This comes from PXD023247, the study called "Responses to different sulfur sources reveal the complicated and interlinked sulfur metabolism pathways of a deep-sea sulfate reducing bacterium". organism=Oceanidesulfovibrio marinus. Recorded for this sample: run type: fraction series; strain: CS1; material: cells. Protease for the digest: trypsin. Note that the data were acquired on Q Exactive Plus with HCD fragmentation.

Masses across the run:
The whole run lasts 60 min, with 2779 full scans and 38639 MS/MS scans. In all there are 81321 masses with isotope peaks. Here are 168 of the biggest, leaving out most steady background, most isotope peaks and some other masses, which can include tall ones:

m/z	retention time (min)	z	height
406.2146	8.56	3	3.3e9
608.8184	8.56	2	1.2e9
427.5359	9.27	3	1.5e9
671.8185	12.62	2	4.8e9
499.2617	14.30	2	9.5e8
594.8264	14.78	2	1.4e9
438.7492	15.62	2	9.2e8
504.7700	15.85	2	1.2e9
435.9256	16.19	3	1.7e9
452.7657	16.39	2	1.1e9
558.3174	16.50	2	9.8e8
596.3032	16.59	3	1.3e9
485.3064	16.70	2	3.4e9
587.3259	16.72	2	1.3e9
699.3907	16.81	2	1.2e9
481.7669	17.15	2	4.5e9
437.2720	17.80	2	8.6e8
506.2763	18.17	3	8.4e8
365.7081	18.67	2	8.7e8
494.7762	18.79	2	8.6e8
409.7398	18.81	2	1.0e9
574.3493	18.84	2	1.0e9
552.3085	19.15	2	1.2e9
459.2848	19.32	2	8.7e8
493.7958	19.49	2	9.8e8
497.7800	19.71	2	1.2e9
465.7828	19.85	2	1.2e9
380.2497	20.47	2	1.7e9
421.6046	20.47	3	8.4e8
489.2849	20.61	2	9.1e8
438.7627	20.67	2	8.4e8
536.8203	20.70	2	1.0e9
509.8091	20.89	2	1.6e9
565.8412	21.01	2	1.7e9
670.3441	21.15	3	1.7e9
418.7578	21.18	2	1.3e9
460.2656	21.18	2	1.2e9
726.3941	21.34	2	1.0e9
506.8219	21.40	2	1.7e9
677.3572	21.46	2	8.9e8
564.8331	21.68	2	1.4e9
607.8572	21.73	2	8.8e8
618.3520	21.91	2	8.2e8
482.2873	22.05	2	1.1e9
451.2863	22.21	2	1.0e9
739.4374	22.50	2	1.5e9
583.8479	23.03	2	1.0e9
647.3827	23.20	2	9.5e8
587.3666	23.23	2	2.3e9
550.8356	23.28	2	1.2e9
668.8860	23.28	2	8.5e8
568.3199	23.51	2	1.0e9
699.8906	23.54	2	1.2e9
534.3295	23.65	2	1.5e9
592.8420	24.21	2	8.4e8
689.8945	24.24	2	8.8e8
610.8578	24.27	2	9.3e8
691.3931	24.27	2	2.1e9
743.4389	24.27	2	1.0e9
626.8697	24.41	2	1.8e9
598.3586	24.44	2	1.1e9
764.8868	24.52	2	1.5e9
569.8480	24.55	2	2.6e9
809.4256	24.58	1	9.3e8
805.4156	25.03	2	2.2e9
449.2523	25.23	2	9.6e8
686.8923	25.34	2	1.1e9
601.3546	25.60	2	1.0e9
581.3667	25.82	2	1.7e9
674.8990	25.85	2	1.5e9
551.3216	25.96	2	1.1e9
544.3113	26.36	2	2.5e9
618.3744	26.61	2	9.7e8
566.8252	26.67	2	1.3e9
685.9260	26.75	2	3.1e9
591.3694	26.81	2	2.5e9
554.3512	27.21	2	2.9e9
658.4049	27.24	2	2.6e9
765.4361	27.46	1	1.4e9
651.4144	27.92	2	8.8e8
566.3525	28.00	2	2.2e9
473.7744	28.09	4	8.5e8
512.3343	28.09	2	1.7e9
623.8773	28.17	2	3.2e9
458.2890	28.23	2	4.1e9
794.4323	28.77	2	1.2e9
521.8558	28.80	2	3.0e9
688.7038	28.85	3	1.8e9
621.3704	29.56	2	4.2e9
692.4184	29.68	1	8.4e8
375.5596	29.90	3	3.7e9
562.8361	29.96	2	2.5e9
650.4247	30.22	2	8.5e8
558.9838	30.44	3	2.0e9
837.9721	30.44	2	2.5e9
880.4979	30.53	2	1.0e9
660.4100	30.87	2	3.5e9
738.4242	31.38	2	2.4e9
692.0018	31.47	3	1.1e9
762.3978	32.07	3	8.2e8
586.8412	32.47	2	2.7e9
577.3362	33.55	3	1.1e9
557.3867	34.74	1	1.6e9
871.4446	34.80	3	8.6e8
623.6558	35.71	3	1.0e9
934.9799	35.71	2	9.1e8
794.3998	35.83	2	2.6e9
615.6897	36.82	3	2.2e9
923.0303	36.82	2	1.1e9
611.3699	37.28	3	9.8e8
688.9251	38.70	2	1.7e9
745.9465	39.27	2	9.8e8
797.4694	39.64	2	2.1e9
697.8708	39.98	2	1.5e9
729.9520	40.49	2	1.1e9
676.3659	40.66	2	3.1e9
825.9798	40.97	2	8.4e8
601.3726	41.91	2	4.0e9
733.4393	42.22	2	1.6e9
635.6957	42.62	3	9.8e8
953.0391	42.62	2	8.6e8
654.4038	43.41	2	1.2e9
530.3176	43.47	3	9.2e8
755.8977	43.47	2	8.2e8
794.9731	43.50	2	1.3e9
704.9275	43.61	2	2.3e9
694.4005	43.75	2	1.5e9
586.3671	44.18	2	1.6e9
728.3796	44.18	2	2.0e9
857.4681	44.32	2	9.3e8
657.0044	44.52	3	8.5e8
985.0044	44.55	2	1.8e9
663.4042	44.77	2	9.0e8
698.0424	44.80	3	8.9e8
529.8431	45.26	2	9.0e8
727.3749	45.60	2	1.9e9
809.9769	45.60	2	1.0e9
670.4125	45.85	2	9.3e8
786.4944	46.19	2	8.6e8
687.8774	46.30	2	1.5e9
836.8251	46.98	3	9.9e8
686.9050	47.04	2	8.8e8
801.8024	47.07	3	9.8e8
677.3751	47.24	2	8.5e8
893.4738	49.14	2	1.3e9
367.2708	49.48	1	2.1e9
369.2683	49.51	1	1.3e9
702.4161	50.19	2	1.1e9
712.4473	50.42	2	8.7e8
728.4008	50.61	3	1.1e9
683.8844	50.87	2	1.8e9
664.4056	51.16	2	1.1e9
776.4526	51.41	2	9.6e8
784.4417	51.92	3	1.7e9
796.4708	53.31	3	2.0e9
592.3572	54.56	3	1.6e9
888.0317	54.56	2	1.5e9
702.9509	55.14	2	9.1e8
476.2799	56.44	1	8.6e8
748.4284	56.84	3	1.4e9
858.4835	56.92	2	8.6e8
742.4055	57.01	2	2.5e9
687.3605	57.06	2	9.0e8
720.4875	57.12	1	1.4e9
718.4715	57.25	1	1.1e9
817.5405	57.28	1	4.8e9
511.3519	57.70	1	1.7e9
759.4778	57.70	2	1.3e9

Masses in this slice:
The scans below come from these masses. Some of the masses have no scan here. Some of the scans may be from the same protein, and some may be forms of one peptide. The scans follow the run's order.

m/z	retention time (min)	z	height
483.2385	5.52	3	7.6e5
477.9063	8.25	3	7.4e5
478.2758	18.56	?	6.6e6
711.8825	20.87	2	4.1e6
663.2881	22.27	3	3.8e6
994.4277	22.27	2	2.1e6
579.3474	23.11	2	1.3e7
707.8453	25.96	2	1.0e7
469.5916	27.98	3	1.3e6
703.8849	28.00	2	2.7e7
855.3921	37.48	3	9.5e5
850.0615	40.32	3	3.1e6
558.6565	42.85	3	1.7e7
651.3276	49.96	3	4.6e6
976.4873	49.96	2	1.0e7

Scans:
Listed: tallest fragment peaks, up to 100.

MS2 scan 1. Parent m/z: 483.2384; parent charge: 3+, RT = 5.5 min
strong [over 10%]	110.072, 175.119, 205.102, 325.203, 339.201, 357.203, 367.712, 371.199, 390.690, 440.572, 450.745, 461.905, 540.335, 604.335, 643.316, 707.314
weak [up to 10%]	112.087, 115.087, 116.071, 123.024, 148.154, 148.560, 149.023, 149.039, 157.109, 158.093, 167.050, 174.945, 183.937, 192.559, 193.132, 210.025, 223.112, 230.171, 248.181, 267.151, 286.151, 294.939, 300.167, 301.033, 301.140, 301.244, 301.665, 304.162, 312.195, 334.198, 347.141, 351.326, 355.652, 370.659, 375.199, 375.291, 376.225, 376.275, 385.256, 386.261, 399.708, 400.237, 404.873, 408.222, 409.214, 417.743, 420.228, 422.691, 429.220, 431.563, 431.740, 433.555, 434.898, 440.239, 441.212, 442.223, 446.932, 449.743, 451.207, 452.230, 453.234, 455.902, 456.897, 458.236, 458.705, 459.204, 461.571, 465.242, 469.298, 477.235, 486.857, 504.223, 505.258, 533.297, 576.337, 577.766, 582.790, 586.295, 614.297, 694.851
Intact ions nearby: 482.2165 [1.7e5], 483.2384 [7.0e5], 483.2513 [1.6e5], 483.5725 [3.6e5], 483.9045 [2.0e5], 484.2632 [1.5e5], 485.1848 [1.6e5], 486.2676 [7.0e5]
Marked peaks: 175.119 is y1 +R, 304.162 is y2 +E, 375.199 is y3 +A, 707.314 is y6 +GQM(ox), 422.691 is y7²⁺ +H, 386.261 is b2 +(tmt)-VG, 533.297 is b3 +M(ox), 604.335 is b4 +A, 371.199 is b5²⁺ +H, 399.708 is b6²⁺ +G, 157.109 is y1-H2O, 158.093 is y1-NH3, 286.151 is y2-H2O, 458.236 is y4-CH4SO, 504.223 is y4-H2O, 586.295 is y5-CH4SO, 643.316 is y6-CH4SO, 390.690 is y7-CH4SO²⁺, 469.298 is b3-CH4SO, 540.335 is b4-CH4SO, 301.244 is a1, 576.337 is a4, 461.905 is p-CH4SO³⁺, 477.235 is p-H2O³⁺, 347.141 is internal-QM(ox)A, 110.072 is imm H, 112.087 is imm R-NH3, 230.171 is intact tag
Best hit: (tmt)-VGM(ox)AHGQM(ox)AER 99%

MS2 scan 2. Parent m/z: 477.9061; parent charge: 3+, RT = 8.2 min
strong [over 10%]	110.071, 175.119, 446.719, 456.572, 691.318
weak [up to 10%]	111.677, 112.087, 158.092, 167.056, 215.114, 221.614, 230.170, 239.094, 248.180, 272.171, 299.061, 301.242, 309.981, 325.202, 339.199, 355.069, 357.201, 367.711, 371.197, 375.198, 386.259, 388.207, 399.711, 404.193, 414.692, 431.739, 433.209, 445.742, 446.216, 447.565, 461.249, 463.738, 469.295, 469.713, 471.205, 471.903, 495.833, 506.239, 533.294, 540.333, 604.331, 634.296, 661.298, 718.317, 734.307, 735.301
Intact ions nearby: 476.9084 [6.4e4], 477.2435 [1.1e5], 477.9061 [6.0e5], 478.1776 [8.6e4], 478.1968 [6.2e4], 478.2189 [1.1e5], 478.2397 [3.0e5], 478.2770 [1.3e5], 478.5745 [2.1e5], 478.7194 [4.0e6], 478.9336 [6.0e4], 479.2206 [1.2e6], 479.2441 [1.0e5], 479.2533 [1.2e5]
Relative to scan 1, the neutral mass is about 16.00 Da lighter. Shared peaks include that scan's b2, b3, b4, b5²⁺, b6²⁺, y1 and y3. Moved by the same mass, divided by the ion's charge: scan 1's y6 to 691.318, y7²⁺ to 414.692.
Marked peaks: 175.119 is y1 +R, 375.198 is y3 +AE, 506.239 is y4 +M, 634.296 is y5 +Q, 691.318 is y6 +G, 414.692 is y7²⁺ +H, 386.259 is b2 +(tmt)-VG, 533.294 is b3 +M(ox), 604.331 is b4 +A, 371.197 is b5²⁺ +H, 399.711 is b6²⁺ +G, 463.738 is b7²⁺ +Q, 158.092 is y1-NH3, 469.295 is b3-CH4SO, 540.333 is b4-CH4SO, 301.242 is a1, 456.572 is p-CH4SO³⁺, 471.903 is p-H2O³⁺, 110.071 is imm H, 112.087 is imm R-NH3, 230.170 is intact tag
Best hit: (tmt)-VGM(ox)AHGQMAER 99%

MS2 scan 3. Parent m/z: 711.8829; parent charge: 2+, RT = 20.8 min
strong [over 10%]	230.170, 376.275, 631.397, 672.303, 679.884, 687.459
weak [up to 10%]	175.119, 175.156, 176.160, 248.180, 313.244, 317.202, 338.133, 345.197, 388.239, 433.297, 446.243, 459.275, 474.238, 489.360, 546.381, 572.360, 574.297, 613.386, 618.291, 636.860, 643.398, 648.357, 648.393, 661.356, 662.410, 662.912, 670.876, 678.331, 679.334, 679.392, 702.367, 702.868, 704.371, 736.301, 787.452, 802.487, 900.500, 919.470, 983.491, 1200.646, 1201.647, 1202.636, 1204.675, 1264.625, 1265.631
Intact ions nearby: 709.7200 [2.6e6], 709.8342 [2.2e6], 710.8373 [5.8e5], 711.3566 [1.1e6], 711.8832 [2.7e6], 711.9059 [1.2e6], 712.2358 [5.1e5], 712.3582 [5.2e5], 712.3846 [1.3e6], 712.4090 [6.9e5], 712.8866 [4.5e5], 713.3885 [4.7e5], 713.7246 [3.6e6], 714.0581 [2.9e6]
Marked peaks: 376.275 is y1 +K(tmt), 489.360 is y2 +L, 687.459 is y4 +PT, 802.487 is y5 +D, 345.197 is b1 +(tmt)-D, 474.238 is b2 +E, 736.301 is b4 +M(ox)D, 672.303 is b4-CH4SO, 983.491 is b7-CH4SO, 317.202 is a1, 446.243 is a2, 679.884 is p-CH4SO²⁺, 702.868 is p-H2O²⁺, 230.170 is intact tag
Best hit: (tmt)-DEM(ox)DPTLK(tmt) 99%
Likely also present: (tmt)-SAALAQEM(ox)K(tmt) (2+, m/z 711.90): 388.239 is b2, 459.275 is b3, 572.360 is b4, 643.398 is b5, 900.500 is b7

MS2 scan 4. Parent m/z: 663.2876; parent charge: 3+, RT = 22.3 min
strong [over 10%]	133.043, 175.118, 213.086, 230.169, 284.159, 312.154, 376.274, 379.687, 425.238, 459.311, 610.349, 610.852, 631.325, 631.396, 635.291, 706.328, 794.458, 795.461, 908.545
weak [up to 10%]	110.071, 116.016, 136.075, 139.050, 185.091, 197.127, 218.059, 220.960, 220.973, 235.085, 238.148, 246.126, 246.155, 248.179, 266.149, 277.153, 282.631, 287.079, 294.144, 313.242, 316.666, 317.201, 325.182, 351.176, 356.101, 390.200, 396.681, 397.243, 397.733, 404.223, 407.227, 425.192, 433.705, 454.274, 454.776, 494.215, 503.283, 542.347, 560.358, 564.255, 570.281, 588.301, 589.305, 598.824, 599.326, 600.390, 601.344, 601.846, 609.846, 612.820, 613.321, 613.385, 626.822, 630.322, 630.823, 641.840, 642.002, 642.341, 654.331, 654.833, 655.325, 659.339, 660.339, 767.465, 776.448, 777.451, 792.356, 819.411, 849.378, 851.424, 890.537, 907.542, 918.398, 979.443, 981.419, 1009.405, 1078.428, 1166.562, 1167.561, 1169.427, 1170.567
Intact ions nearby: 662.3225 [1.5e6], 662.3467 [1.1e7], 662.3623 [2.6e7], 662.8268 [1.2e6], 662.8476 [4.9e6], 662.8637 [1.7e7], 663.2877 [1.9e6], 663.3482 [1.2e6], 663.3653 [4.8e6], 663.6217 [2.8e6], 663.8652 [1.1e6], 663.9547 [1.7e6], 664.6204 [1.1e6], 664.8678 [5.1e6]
Marked peaks: 175.118 is y1 +R, 246.155 is y2 +A, 404.223 is y4 +GT, 564.255 is y5 +C(cam), 282.631 is y5²⁺, 635.291 is y6 +A, 706.328 is y7 +A, 819.411 is y8 +I, 979.443 is y9 +C(cam), 390.200 is b1 +(tmt)-C(cam), 503.283 is b2 +I, 792.356 is b4 +EC(cam), 849.378 is b5 +G, 1009.405 is b6 +C(cam), 1169.427 is b7 +C(cam), 981.419 is a6, 133.043 is imm C(cam), 230.169 is intact tag
Best hit: (tmt)-C(cam)IEC(cam)GC(cam)C(cam)IAAC(cam)GTAR 99%

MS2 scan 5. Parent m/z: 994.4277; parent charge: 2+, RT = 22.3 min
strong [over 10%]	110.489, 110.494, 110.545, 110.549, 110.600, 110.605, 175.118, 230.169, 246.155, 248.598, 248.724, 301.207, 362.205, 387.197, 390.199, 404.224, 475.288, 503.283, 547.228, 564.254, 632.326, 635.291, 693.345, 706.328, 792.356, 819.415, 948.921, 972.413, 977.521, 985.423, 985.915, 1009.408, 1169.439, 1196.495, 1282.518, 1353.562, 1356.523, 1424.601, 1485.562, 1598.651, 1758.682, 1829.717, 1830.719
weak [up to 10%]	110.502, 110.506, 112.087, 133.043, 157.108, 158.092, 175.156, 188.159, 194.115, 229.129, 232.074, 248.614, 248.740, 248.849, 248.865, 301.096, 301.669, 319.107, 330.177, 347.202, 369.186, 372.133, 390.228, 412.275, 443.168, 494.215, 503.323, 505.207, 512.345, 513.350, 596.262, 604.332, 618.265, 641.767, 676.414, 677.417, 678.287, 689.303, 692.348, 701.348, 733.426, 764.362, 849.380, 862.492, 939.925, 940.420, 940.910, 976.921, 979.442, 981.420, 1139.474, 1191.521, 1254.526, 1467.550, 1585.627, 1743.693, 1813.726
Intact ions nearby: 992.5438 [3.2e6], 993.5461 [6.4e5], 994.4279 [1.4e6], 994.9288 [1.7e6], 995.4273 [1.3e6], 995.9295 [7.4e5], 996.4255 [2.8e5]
Same neutral mass as scan 4, at another charge and at about the same time. Recurring here: that scan's y1, y2, y4, y5, y6, y7, y8 and y9.
Marked peaks: 175.118 is y1 +R, 246.155 is y2 +A, 347.202 is y3 +T, 404.224 is y4 +G, 564.254 is y5 +C(cam), 635.291 is y6 +A, 706.328 is y7 +A, 819.415 is y8 +I, 979.442 is y9 +C(cam), 1139.474 is y10 +C(cam), 1196.495 is y11 +G, 1356.523 is y12 +C(cam), 1485.562 is y13 +E, 1598.651 is y14 +I, 390.199 is b1 +(tmt)-C(cam), 503.283 is b2 +I, 632.326 is b3 +E, 792.356 is b4 +C(cam), 849.380 is b5 +G, 1009.408 is b6 +C(cam), 1169.439 is b7 +C(cam), 1282.518 is b8 +I, 1353.562 is b9 +A, 1424.601 is b10 +A, 1813.726 is b14, 157.108 is y1-H2O, 158.092 is y1-NH3, 229.129 is y2-NH3, 330.177 is y3-NH3, 387.197 is y4-NH3, 547.228 is y5-NH3, 618.265 is y6-NH3, 689.303 is y7-NH3, 1467.550 is y13-H2O, 362.205 is a1, 475.288 is a2, 604.332 is a3, 764.362 is a4, 1254.526 is a8, 985.423 is p-H2O²⁺, 985.915 is p-NH3²⁺, 232.074 is internal-AC(cam), 301.096 is internal-C(cam)GT-H2O, 319.107 is internal-C(cam)GT, 112.087 is imm R-NH3, 133.043 is imm C(cam), 230.169 is intact tag
Best hit: (tmt)-C(cam)IEC(cam)GC(cam)C(cam)IAAC(cam)GTAR 99%

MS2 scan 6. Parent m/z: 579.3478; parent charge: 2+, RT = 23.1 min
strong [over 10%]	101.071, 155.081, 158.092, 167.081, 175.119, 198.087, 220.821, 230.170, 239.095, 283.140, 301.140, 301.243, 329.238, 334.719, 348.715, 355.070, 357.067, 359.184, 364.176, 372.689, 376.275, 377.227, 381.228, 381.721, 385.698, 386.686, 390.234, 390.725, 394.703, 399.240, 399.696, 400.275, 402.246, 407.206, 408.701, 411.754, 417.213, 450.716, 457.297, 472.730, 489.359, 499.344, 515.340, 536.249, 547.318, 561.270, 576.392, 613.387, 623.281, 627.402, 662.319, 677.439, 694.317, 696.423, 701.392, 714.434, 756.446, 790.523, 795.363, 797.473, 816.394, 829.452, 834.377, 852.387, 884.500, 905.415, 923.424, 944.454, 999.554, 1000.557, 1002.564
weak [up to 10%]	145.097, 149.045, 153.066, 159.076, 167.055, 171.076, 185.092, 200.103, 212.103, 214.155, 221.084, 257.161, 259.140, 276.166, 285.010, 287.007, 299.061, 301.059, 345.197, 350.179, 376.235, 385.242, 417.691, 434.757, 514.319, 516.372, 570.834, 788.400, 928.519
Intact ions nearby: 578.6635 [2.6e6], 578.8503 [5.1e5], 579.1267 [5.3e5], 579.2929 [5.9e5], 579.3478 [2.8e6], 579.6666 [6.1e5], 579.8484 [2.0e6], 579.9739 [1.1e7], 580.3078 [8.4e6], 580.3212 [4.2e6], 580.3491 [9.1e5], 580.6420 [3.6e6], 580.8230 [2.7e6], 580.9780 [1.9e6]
Marked peaks: 175.119 is y1 +R, 402.246 is y3 +QV, 701.392 is y6 +GLE, 829.452 is y7 +Q, 329.238 is b1 +(tmt)-V, 457.297 is b2 +Q, 514.319 is b3 +G, 627.402 is b4 +L, 756.446 is b5 +E, 884.500 is b6 +Q, 158.092 is y1-NH3, 257.161 is y2-NH3, 301.243 is a1, 570.834 is p-NH3²⁺, 101.071 is imm Q, 230.170 is intact tag
Best hit: (tmt)-VQGLEQVR 90%

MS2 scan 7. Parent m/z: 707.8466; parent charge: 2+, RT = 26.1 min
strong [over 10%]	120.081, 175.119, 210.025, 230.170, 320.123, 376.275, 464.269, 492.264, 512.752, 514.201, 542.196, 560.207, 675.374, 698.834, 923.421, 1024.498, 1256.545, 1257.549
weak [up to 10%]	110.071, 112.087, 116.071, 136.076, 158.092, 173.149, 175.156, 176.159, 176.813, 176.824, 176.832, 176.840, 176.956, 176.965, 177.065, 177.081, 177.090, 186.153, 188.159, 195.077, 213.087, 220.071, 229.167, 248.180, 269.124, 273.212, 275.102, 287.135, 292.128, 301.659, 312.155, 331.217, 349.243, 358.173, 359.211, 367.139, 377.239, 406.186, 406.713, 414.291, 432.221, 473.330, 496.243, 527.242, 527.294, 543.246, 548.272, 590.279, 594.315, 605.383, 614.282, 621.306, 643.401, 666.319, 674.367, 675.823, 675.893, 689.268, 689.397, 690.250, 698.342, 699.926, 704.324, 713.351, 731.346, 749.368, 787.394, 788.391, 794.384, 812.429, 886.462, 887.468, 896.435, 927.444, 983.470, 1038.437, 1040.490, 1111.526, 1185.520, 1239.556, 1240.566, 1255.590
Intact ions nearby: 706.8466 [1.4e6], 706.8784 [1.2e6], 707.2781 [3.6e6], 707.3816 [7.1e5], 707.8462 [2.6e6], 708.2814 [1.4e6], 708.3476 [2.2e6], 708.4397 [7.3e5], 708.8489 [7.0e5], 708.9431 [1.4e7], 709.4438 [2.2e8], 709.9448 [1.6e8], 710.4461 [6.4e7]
Marked peaks: 175.119 is y1 +R, 432.221 is y4 +GAE, 666.319 is y6 +FS, 794.384 is y7 +Q, 923.421 is y8 +E, 1038.437 is y9 +N(deam), 377.239 is b1 +(tmt)-F, 492.264 is b2 +N(deam), 621.306 is b3 +E, 749.368 is b4 +Q, 896.435 is b5 +F, 983.470 is b6 +S, 1040.490 is b7 +G, 1111.526 is b8 +A, 1240.566 is b9 +E, 158.092 is y1-NH3, 287.135 is y2-NH3, 358.173 is y3-NH3, 349.243 is a1, 464.269 is a2, 698.834 is p-H2O²⁺, 292.128 is internal-FSG, 112.087 is imm R-NH3, 120.081 is imm F, 230.170 is intact tag
Best hit: (tmt)-FN(deam)EQFSGAER 99%

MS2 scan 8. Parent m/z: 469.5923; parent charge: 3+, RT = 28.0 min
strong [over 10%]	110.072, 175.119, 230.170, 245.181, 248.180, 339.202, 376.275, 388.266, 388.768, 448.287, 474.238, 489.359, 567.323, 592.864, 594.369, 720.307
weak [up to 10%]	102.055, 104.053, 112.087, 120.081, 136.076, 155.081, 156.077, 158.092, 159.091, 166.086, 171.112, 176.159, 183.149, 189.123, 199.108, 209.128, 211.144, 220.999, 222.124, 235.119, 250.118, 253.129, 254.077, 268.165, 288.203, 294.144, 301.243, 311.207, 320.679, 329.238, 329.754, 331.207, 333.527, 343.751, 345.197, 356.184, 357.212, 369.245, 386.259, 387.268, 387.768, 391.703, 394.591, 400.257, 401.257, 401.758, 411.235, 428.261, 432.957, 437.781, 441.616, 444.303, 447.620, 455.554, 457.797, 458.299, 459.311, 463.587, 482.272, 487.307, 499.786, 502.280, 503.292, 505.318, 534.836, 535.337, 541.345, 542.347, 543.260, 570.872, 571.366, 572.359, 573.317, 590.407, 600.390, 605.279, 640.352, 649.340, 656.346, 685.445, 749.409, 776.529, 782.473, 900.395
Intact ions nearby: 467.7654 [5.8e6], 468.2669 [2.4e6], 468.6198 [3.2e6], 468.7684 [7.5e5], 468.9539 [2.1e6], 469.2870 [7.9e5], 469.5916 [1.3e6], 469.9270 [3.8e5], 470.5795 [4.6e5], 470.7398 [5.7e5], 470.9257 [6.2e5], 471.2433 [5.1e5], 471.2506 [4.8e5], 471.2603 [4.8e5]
Relative to scan 3, the neutral mass is about 16.00 Da lighter. Recurring here: scan 3's b1, b2, y1 and y2. Shifted by that mass: that scan's b4 to 720.307.
Marked peaks: 376.275 is y1 +K(tmt), 489.359 is y2 +L, 245.181 is y2²⁺, 590.407 is y3 +T, 268.165 is y5³⁺ +DP, 345.197 is b1 +(tmt)-D, 474.238 is b2 +E, 605.279 is b3 +M, 720.307 is b4 +D, 900.395 is b6-H2O, 463.587 is p-H2O³⁺, 102.055 is imm E, 104.053 is imm M, 230.170 is intact tag
Best hit: (tmt)-DEMDPTLK(tmt) 99%

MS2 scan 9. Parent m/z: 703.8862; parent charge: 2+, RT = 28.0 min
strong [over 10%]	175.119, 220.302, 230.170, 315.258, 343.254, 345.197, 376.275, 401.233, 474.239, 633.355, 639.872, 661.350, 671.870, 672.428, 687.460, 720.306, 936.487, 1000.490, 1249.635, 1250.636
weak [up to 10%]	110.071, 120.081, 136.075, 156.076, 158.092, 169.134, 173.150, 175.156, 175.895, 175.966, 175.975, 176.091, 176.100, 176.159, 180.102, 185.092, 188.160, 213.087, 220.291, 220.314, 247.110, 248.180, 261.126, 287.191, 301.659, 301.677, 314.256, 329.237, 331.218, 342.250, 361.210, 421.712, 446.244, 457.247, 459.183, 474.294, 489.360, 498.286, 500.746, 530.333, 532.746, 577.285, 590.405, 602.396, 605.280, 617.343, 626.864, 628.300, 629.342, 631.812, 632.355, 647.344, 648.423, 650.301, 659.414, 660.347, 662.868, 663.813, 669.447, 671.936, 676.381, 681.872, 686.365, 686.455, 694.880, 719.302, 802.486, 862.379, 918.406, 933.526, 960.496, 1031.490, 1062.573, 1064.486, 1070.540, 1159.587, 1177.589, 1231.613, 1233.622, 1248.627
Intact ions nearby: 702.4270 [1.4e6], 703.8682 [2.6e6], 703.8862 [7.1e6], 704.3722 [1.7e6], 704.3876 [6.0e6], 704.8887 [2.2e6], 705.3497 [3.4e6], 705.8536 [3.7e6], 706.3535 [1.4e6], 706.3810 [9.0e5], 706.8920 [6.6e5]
The same neutral mass as scan 8, in a different charge state and at about the same time. The peaks in common include that scan's b1, b2, b3, b4, y1, y2 and y3.
Marked peaks: 376.275 is y1 +K(tmt), 489.360 is y2 +L, 590.405 is y3 +T, 687.460 is y4 +P, 802.486 is y5 +D, 933.526 is y6 +M, 1062.573 is y7 +E, 345.197 is b1 +(tmt)-D, 474.239 is b2 +E, 605.280 is b3 +M, 720.306 is b4 +D, 918.406 is b6 +PT, 1031.490 is b7 +L, 669.447 is y4-H2O, 446.244 is a2, 577.285 is a3, 694.880 is p-H2O²⁺, 230.170 is intact tag
Best hit: (tmt)-DEMDPTLK(tmt) 99%

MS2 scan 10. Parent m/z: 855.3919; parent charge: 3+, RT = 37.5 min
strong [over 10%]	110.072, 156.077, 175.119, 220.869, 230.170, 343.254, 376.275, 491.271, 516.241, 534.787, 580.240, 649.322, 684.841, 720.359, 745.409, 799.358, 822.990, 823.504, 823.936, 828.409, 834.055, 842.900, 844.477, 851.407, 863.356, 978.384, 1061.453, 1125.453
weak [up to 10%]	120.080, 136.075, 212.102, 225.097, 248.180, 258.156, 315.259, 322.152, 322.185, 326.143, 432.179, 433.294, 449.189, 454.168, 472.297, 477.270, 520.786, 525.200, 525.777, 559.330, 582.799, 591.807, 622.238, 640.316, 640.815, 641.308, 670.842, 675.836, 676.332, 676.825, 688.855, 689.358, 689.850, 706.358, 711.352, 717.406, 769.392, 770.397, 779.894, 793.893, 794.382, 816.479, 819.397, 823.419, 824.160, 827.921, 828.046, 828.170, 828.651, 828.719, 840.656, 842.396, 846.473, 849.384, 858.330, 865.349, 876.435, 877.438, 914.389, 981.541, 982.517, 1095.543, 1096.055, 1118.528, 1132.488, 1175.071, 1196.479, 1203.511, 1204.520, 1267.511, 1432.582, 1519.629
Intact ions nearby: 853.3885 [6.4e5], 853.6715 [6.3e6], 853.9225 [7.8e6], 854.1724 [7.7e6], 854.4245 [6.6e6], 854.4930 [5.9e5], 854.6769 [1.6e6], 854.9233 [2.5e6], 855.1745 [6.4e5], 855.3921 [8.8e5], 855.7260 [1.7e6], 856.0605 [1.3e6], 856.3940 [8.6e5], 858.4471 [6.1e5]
Marked peaks: 175.119 is y1 +R, 322.152 is y2 +M(ox), 580.240 is y4 +EE, 863.356 is y7 +PAD, 432.179 is y7²⁺, 978.384 is y8 +D, 1125.453 is y9 +F, 1196.479 is y10 +A, 343.254 is b1 +(tmt)-I, 472.297 is b2 +E, 559.330 is b3 +S, 745.409 is b4 +W, 844.477 is b5 +V, 981.541 is b6 +H, 491.271 is b6²⁺, 534.787 is b7²⁺ +S, 591.807 is b8²⁺ +N, 649.322 is b9²⁺ +D, 684.841 is b10²⁺ +A, 720.359 is b11²⁺ +A, 793.893 is b12²⁺ +F, 851.407 is b13²⁺ +D, 258.156 is y2-CH4SO, 516.241 is y4-CH4SO, 799.358 is y7-CH4SO, 914.389 is y8-CH4SO, 1061.453 is y9-CH4SO, 1132.488 is y10-CH4SO, 1519.629 is y14-CH4SO, 525.777 is b7-H2O²⁺, 582.799 is b8-H2O²⁺, 640.316 is b9-H2O²⁺, 640.815 is b9-NH3²⁺, 675.836 is b10-H2O²⁺, 676.332 is b10-NH3²⁺, 711.352 is b11-H2O²⁺, 842.396 is b13-H2O²⁺, 842.900 is b13-NH3²⁺, 315.259 is a1, 816.479 is a5, 834.055 is p-CH4SO³⁺, 849.384 is p-H2O³⁺, 225.097 is internal-HS, 454.168 is internal-HSND, 110.072 is imm H, 120.080 is imm F, 230.170 is intact tag
Best hit: (tmt)-IESWVHSNDAAFDPADEEM(ox)R 99%

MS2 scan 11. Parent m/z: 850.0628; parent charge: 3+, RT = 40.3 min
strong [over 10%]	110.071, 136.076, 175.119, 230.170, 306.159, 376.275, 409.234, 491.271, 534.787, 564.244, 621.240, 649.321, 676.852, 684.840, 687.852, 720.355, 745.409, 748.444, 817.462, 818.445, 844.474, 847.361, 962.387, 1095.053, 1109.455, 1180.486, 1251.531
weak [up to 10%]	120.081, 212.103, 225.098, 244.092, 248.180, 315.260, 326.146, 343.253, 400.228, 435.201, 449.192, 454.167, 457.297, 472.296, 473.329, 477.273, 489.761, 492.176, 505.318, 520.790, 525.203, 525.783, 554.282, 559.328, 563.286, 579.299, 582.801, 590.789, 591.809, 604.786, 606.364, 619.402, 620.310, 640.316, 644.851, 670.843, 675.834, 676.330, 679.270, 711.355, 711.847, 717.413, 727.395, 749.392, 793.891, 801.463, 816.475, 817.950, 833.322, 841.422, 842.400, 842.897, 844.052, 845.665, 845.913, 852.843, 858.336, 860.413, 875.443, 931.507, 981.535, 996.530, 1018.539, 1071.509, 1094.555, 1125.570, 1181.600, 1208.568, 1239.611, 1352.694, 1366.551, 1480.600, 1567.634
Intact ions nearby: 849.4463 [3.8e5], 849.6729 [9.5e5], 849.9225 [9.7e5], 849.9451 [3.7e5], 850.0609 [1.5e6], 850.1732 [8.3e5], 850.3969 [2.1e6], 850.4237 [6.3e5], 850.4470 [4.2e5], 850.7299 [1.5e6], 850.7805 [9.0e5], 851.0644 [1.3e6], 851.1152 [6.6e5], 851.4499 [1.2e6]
Against scan 10, the neutral mass is about 15.99 Da lighter. Recurring here: scan 10's b6²⁺, b7²⁺, b8²⁺, b9²⁺, b10²⁺, b11²⁺, b12²⁺ and y1. Shifted by that mass: that scan's y2 to 306.159, y4 to 564.244, y7 to 847.361, y8 to 962.387, y9 to 1109.455.
Marked peaks: 175.119 is y1 +R, 306.159 is y2 +M, 435.201 is y3 +E, 564.244 is y4 +E, 679.270 is y5 +D, 847.361 is y7 +PA, 962.387 is y8 +D, 1109.455 is y9 +F, 1180.486 is y10 +A, 1251.531 is y11 +A, 1366.551 is y12 +D, 1480.600 is y13 +N, 1567.634 is y14 +S, 852.843 is y15²⁺ +H, 343.253 is b1 +(tmt)-I, 472.296 is b2 +E, 559.328 is b3 +S, 745.409 is b4 +W, 844.474 is b5 +V, 981.535 is b6 +H, 491.271 is b6²⁺, 534.787 is b7²⁺ +S, 591.809 is b8²⁺ +N, 649.321 is b9²⁺ +D, 684.840 is b10²⁺ +A, 720.355 is b11²⁺ +A, 793.891 is b12²⁺ +F, 727.395 is b4-H2O, 525.783 is b7-H2O²⁺, 582.801 is b8-H2O²⁺, 640.316 is b9-H2O²⁺, 675.834 is b10-H2O²⁺, 676.330 is b10-NH3²⁺, 711.355 is b11-H2O²⁺, 711.847 is b11-NH3²⁺, 842.400 is b13-H2O²⁺, 842.897 is b13-NH3²⁺, 315.260 is a1, 717.413 is a4, 816.475 is a5, 844.052 is p-H2O³⁺, 225.098 is internal-HS, 454.167 is internal-HSND, 110.071 is imm H, 120.081 is imm F, 230.170 is intact tag
Best hit: (tmt)-IESWVHSNDAAFDPADEEMR 99%

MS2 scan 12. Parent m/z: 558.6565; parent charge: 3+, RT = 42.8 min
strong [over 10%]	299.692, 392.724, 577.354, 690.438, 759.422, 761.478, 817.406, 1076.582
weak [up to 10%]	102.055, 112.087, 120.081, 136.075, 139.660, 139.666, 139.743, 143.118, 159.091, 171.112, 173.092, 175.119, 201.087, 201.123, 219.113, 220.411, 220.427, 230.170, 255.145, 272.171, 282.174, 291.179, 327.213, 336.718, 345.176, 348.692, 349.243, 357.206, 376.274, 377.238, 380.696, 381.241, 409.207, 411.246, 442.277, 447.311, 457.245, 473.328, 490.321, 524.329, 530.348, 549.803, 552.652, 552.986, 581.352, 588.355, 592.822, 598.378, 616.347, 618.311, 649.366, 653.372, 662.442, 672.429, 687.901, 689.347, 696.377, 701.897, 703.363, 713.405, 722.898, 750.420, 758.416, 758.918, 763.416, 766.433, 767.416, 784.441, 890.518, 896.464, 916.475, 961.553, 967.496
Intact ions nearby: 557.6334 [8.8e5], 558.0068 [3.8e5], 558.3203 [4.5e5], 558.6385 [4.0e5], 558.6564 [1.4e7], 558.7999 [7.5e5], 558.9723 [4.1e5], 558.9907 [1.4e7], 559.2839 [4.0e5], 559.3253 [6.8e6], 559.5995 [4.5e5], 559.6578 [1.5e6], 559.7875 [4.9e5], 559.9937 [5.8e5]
Marked peaks: 175.119 is y1 +R, 272.171 is y2 +P, 598.378 is y5 +GLR, 299.692 is y5²⁺, 713.405 is y6 +D, 357.206 is y6²⁺, 784.441 is y7 +A, 392.724 is y7²⁺, 457.245 is y8²⁺ +E, 592.822 is y11²⁺ +SLA, 649.366 is y12²⁺ +L, 377.238 is b1 +(tmt)-F, 490.321 is b2 +L, 577.354 is b3 +S, 690.438 is b4 +L, 761.478 is b5 +A, 890.518 is b6 +E, 961.553 is b7 +A, 1076.582 is b8 +D, 701.897 is b11²⁺ +GLR, 750.420 is b12²⁺ +P, 255.145 is y2-NH3, 411.246 is y3-NH3, 524.329 is y4-NH3, 581.352 is y5-NH3, 291.179 is y5-NH3²⁺, 696.377 is y6-NH3, 348.692 is y6-NH3²⁺, 766.433 is y7-H2O, 767.416 is y7-NH3, 896.464 is y8-NH3, 967.496 is y9-NH3, 672.429 is b4-H2O, 349.243 is a1, 662.442 is a4, 552.652 is p-H2O³⁺, 143.118 is internal-GL-CO, 171.112 is internal-GL, 173.092 is internal-AE-CO, 201.087 is internal-AE, 201.123 is internal-LS, 327.213 is internal-GLR, 102.055 is imm E, 112.087 is imm R-NH3, 120.081 is imm F, 230.170 is intact tag, 552.986 is p-H2O³⁺ isotope
Best hit: (tmt)-FLSLAEADGLRPR 99%

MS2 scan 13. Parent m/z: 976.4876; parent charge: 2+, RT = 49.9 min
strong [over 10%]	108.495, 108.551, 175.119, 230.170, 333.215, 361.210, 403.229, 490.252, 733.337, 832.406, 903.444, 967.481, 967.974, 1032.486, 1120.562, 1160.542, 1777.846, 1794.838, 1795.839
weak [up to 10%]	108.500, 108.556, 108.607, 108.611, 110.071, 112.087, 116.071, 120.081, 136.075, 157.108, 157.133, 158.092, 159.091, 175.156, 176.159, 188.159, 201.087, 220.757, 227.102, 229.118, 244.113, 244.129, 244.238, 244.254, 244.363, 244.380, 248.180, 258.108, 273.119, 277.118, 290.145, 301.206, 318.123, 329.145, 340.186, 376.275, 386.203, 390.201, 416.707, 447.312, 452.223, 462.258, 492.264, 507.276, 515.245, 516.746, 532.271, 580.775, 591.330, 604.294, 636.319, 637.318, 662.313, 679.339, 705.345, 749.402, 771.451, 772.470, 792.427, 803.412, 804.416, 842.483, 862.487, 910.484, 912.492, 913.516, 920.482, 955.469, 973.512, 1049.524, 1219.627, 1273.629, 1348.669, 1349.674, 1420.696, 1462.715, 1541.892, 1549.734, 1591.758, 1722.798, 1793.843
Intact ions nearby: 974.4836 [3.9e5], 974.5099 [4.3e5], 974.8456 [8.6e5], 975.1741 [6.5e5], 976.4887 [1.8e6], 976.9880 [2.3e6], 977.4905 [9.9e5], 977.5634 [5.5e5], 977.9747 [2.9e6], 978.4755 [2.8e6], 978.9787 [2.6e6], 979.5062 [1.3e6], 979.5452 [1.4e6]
Marked peaks: 175.119 is y1 +R, 290.145 is y2 +D, 403.229 is y3 +L, 532.271 is y4 +E, 679.339 is y5 +F, 792.427 is y6 +I, 920.482 is y7 +Q, 1049.524 is y8 +E, 1120.562 is y9 +A, 1219.627 is y10 +V, 1348.669 is y11 +E, 1462.715 is y12 +N, 1591.758 is y13 +E, 361.210 is b1 +(tmt)-M, 490.252 is b2 +E, 604.294 is b3 +N, 733.337 is b4 +E, 832.406 is b5 +V, 903.444 is b6 +A, 1032.486 is b7 +E, 1160.542 is b8 +Q, 1273.629 is b9 +I, 1420.696 is b10 +F, 1549.734 is b11 +E, 1777.846 is b13 +LD, 157.108 is y1-H2O, 158.092 is y1-NH3, 273.119 is y2-NH3, 386.203 is y3-NH3, 515.245 is y4-NH3, 662.313 is y5-NH3, 333.215 is a1, 462.258 is a2, 705.345 is a4, 804.416 is a5, 967.481 is p-H2O²⁺, 967.974 is p-NH3²⁺, 201.087 is internal-AE, 229.118 is internal-EV, 258.108 is internal-EQ, 277.118 is internal-FE, 329.145 is internal-AEQ, 390.201 is internal-IFE, 112.087 is imm R-NH3, 120.081 is imm F, 230.170 is intact tag, 1349.674 is y11 isotope
Best hit: (tmt)-MENEVAEQIFELDR 99%

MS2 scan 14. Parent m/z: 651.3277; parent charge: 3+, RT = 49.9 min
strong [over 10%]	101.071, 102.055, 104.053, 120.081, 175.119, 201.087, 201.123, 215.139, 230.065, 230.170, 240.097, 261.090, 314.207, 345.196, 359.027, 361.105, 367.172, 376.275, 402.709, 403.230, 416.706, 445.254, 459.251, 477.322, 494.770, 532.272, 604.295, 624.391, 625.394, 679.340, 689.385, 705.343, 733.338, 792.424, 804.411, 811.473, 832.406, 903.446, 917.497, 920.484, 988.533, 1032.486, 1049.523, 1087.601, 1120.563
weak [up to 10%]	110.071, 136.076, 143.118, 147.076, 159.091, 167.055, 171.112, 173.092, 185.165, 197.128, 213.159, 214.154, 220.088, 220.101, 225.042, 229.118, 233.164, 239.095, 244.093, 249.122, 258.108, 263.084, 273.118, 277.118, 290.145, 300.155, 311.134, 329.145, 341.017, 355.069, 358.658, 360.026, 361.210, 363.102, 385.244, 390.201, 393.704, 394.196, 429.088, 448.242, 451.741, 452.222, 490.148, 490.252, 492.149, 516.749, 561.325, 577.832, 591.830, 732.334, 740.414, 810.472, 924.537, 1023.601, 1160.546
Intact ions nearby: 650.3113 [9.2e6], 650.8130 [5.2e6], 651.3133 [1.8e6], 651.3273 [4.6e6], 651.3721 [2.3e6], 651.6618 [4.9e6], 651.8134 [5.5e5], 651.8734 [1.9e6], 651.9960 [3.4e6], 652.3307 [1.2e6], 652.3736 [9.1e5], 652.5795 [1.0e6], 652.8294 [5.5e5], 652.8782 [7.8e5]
Same neutral mass as scan 13, in a different charge state and at about the same time. The peaks in common include scan 13's y2, y3, y4, y5, y6, y7, y8 and y9.
Marked peaks: 175.119 is y1 +R, 290.145 is y2 +D, 403.230 is y3 +L, 532.272 is y4 +E, 679.340 is y5 +F, 792.424 is y6 +I, 920.484 is y7 +Q, 1049.523 is y8 +E, 1120.563 is y9 +A, 361.210 is b1 +(tmt)-M, 490.252 is b2 +E, 604.295 is b3 +N, 733.338 is b4 +E, 832.406 is b5 +V, 903.446 is b6 +A, 1032.486 is b7 +E, 1160.546 is b8 +Q, 273.118 is y2-NH3, 451.741 is y7-H2O²⁺, 516.749 is y8-NH3²⁺, 705.343 is a4, 804.411 is a5, 300.155 is internal-EVA, 311.134 is internal-AEQ-H2O, 329.145 is internal-AEQ, 390.201 is internal-IFE, 101.071 is imm Q, 102.055 is imm E, 104.053 is imm M, 120.081 is imm F, 230.170 is intact tag
Best hit: (tmt)-MENEVAEQIFELDR 99%

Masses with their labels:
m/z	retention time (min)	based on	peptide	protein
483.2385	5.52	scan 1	(tmt)-VGM(ox)AHGQM(ox)AER	mfd
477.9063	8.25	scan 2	(tmt)-VGM(ox)AHGQMAER	mfd
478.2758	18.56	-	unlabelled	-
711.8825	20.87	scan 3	(tmt)-DEM(ox)DPTLK(tmt)	succinate dehydrogenase (A0A6P1ZE78)
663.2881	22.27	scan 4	(tmt)-C(cam)IEC(cam)GC(cam)C(cam)IAAC(cam)GTAR	succinate dehydrogenase (A0A6P1ZE78)
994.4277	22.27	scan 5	(tmt)-C(cam)IEC(cam)GC(cam)C(cam)IAAC(cam)GTAR	succinate dehydrogenase (A0A6P1ZE78)
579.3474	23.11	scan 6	(tmt)-VQGLEQVR	mfd
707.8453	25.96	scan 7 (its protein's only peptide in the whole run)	(tmt)-FN(deam)EQFSGAER	YkgJ family cysteine cluster protein (A0ABX6NJ66) (rests on one peptide)
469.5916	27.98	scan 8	(tmt)-DEMDPTLK(tmt)	succinate dehydrogenase (A0A6P1ZE78)
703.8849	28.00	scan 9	(tmt)-DEMDPTLK(tmt)	succinate dehydrogenase (A0A6P1ZE78)
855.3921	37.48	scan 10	(tmt)-IESWVHSNDAAFDPADEEM(ox)R	succinate dehydrogenase (A0A6P1ZE78)
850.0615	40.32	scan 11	(tmt)-IESWVHSNDAAFDPADEEMR	succinate dehydrogenase (A0A6P1ZE78)
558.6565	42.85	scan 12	(tmt)-FLSLAEADGLRPR	mfd
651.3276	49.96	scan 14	(tmt)-MENEVAEQIFELDR	succinate dehydrogenase (A0A6P1ZE78)
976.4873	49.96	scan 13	(tmt)-MENEVAEQIFELDR	succinate dehydrogenase (A0A6P1ZE78)

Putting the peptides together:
- Scans 1, 2, 6 and 12: 3 peptides of Transcription-repair-coupling factor (mfd, A0ABX6NC67). These scans cover residues 436-448, 850-857 and 869-879 of its 1180 residues.
- Scans 3, 4, 5, 8, 9, 10, 11, 13 and 14: 4 peptides of succinate dehydrogenase (DQK91_21635, A0A6P1ZE78). These scans cover residues 45-52 and 117-165 of its 262 residues.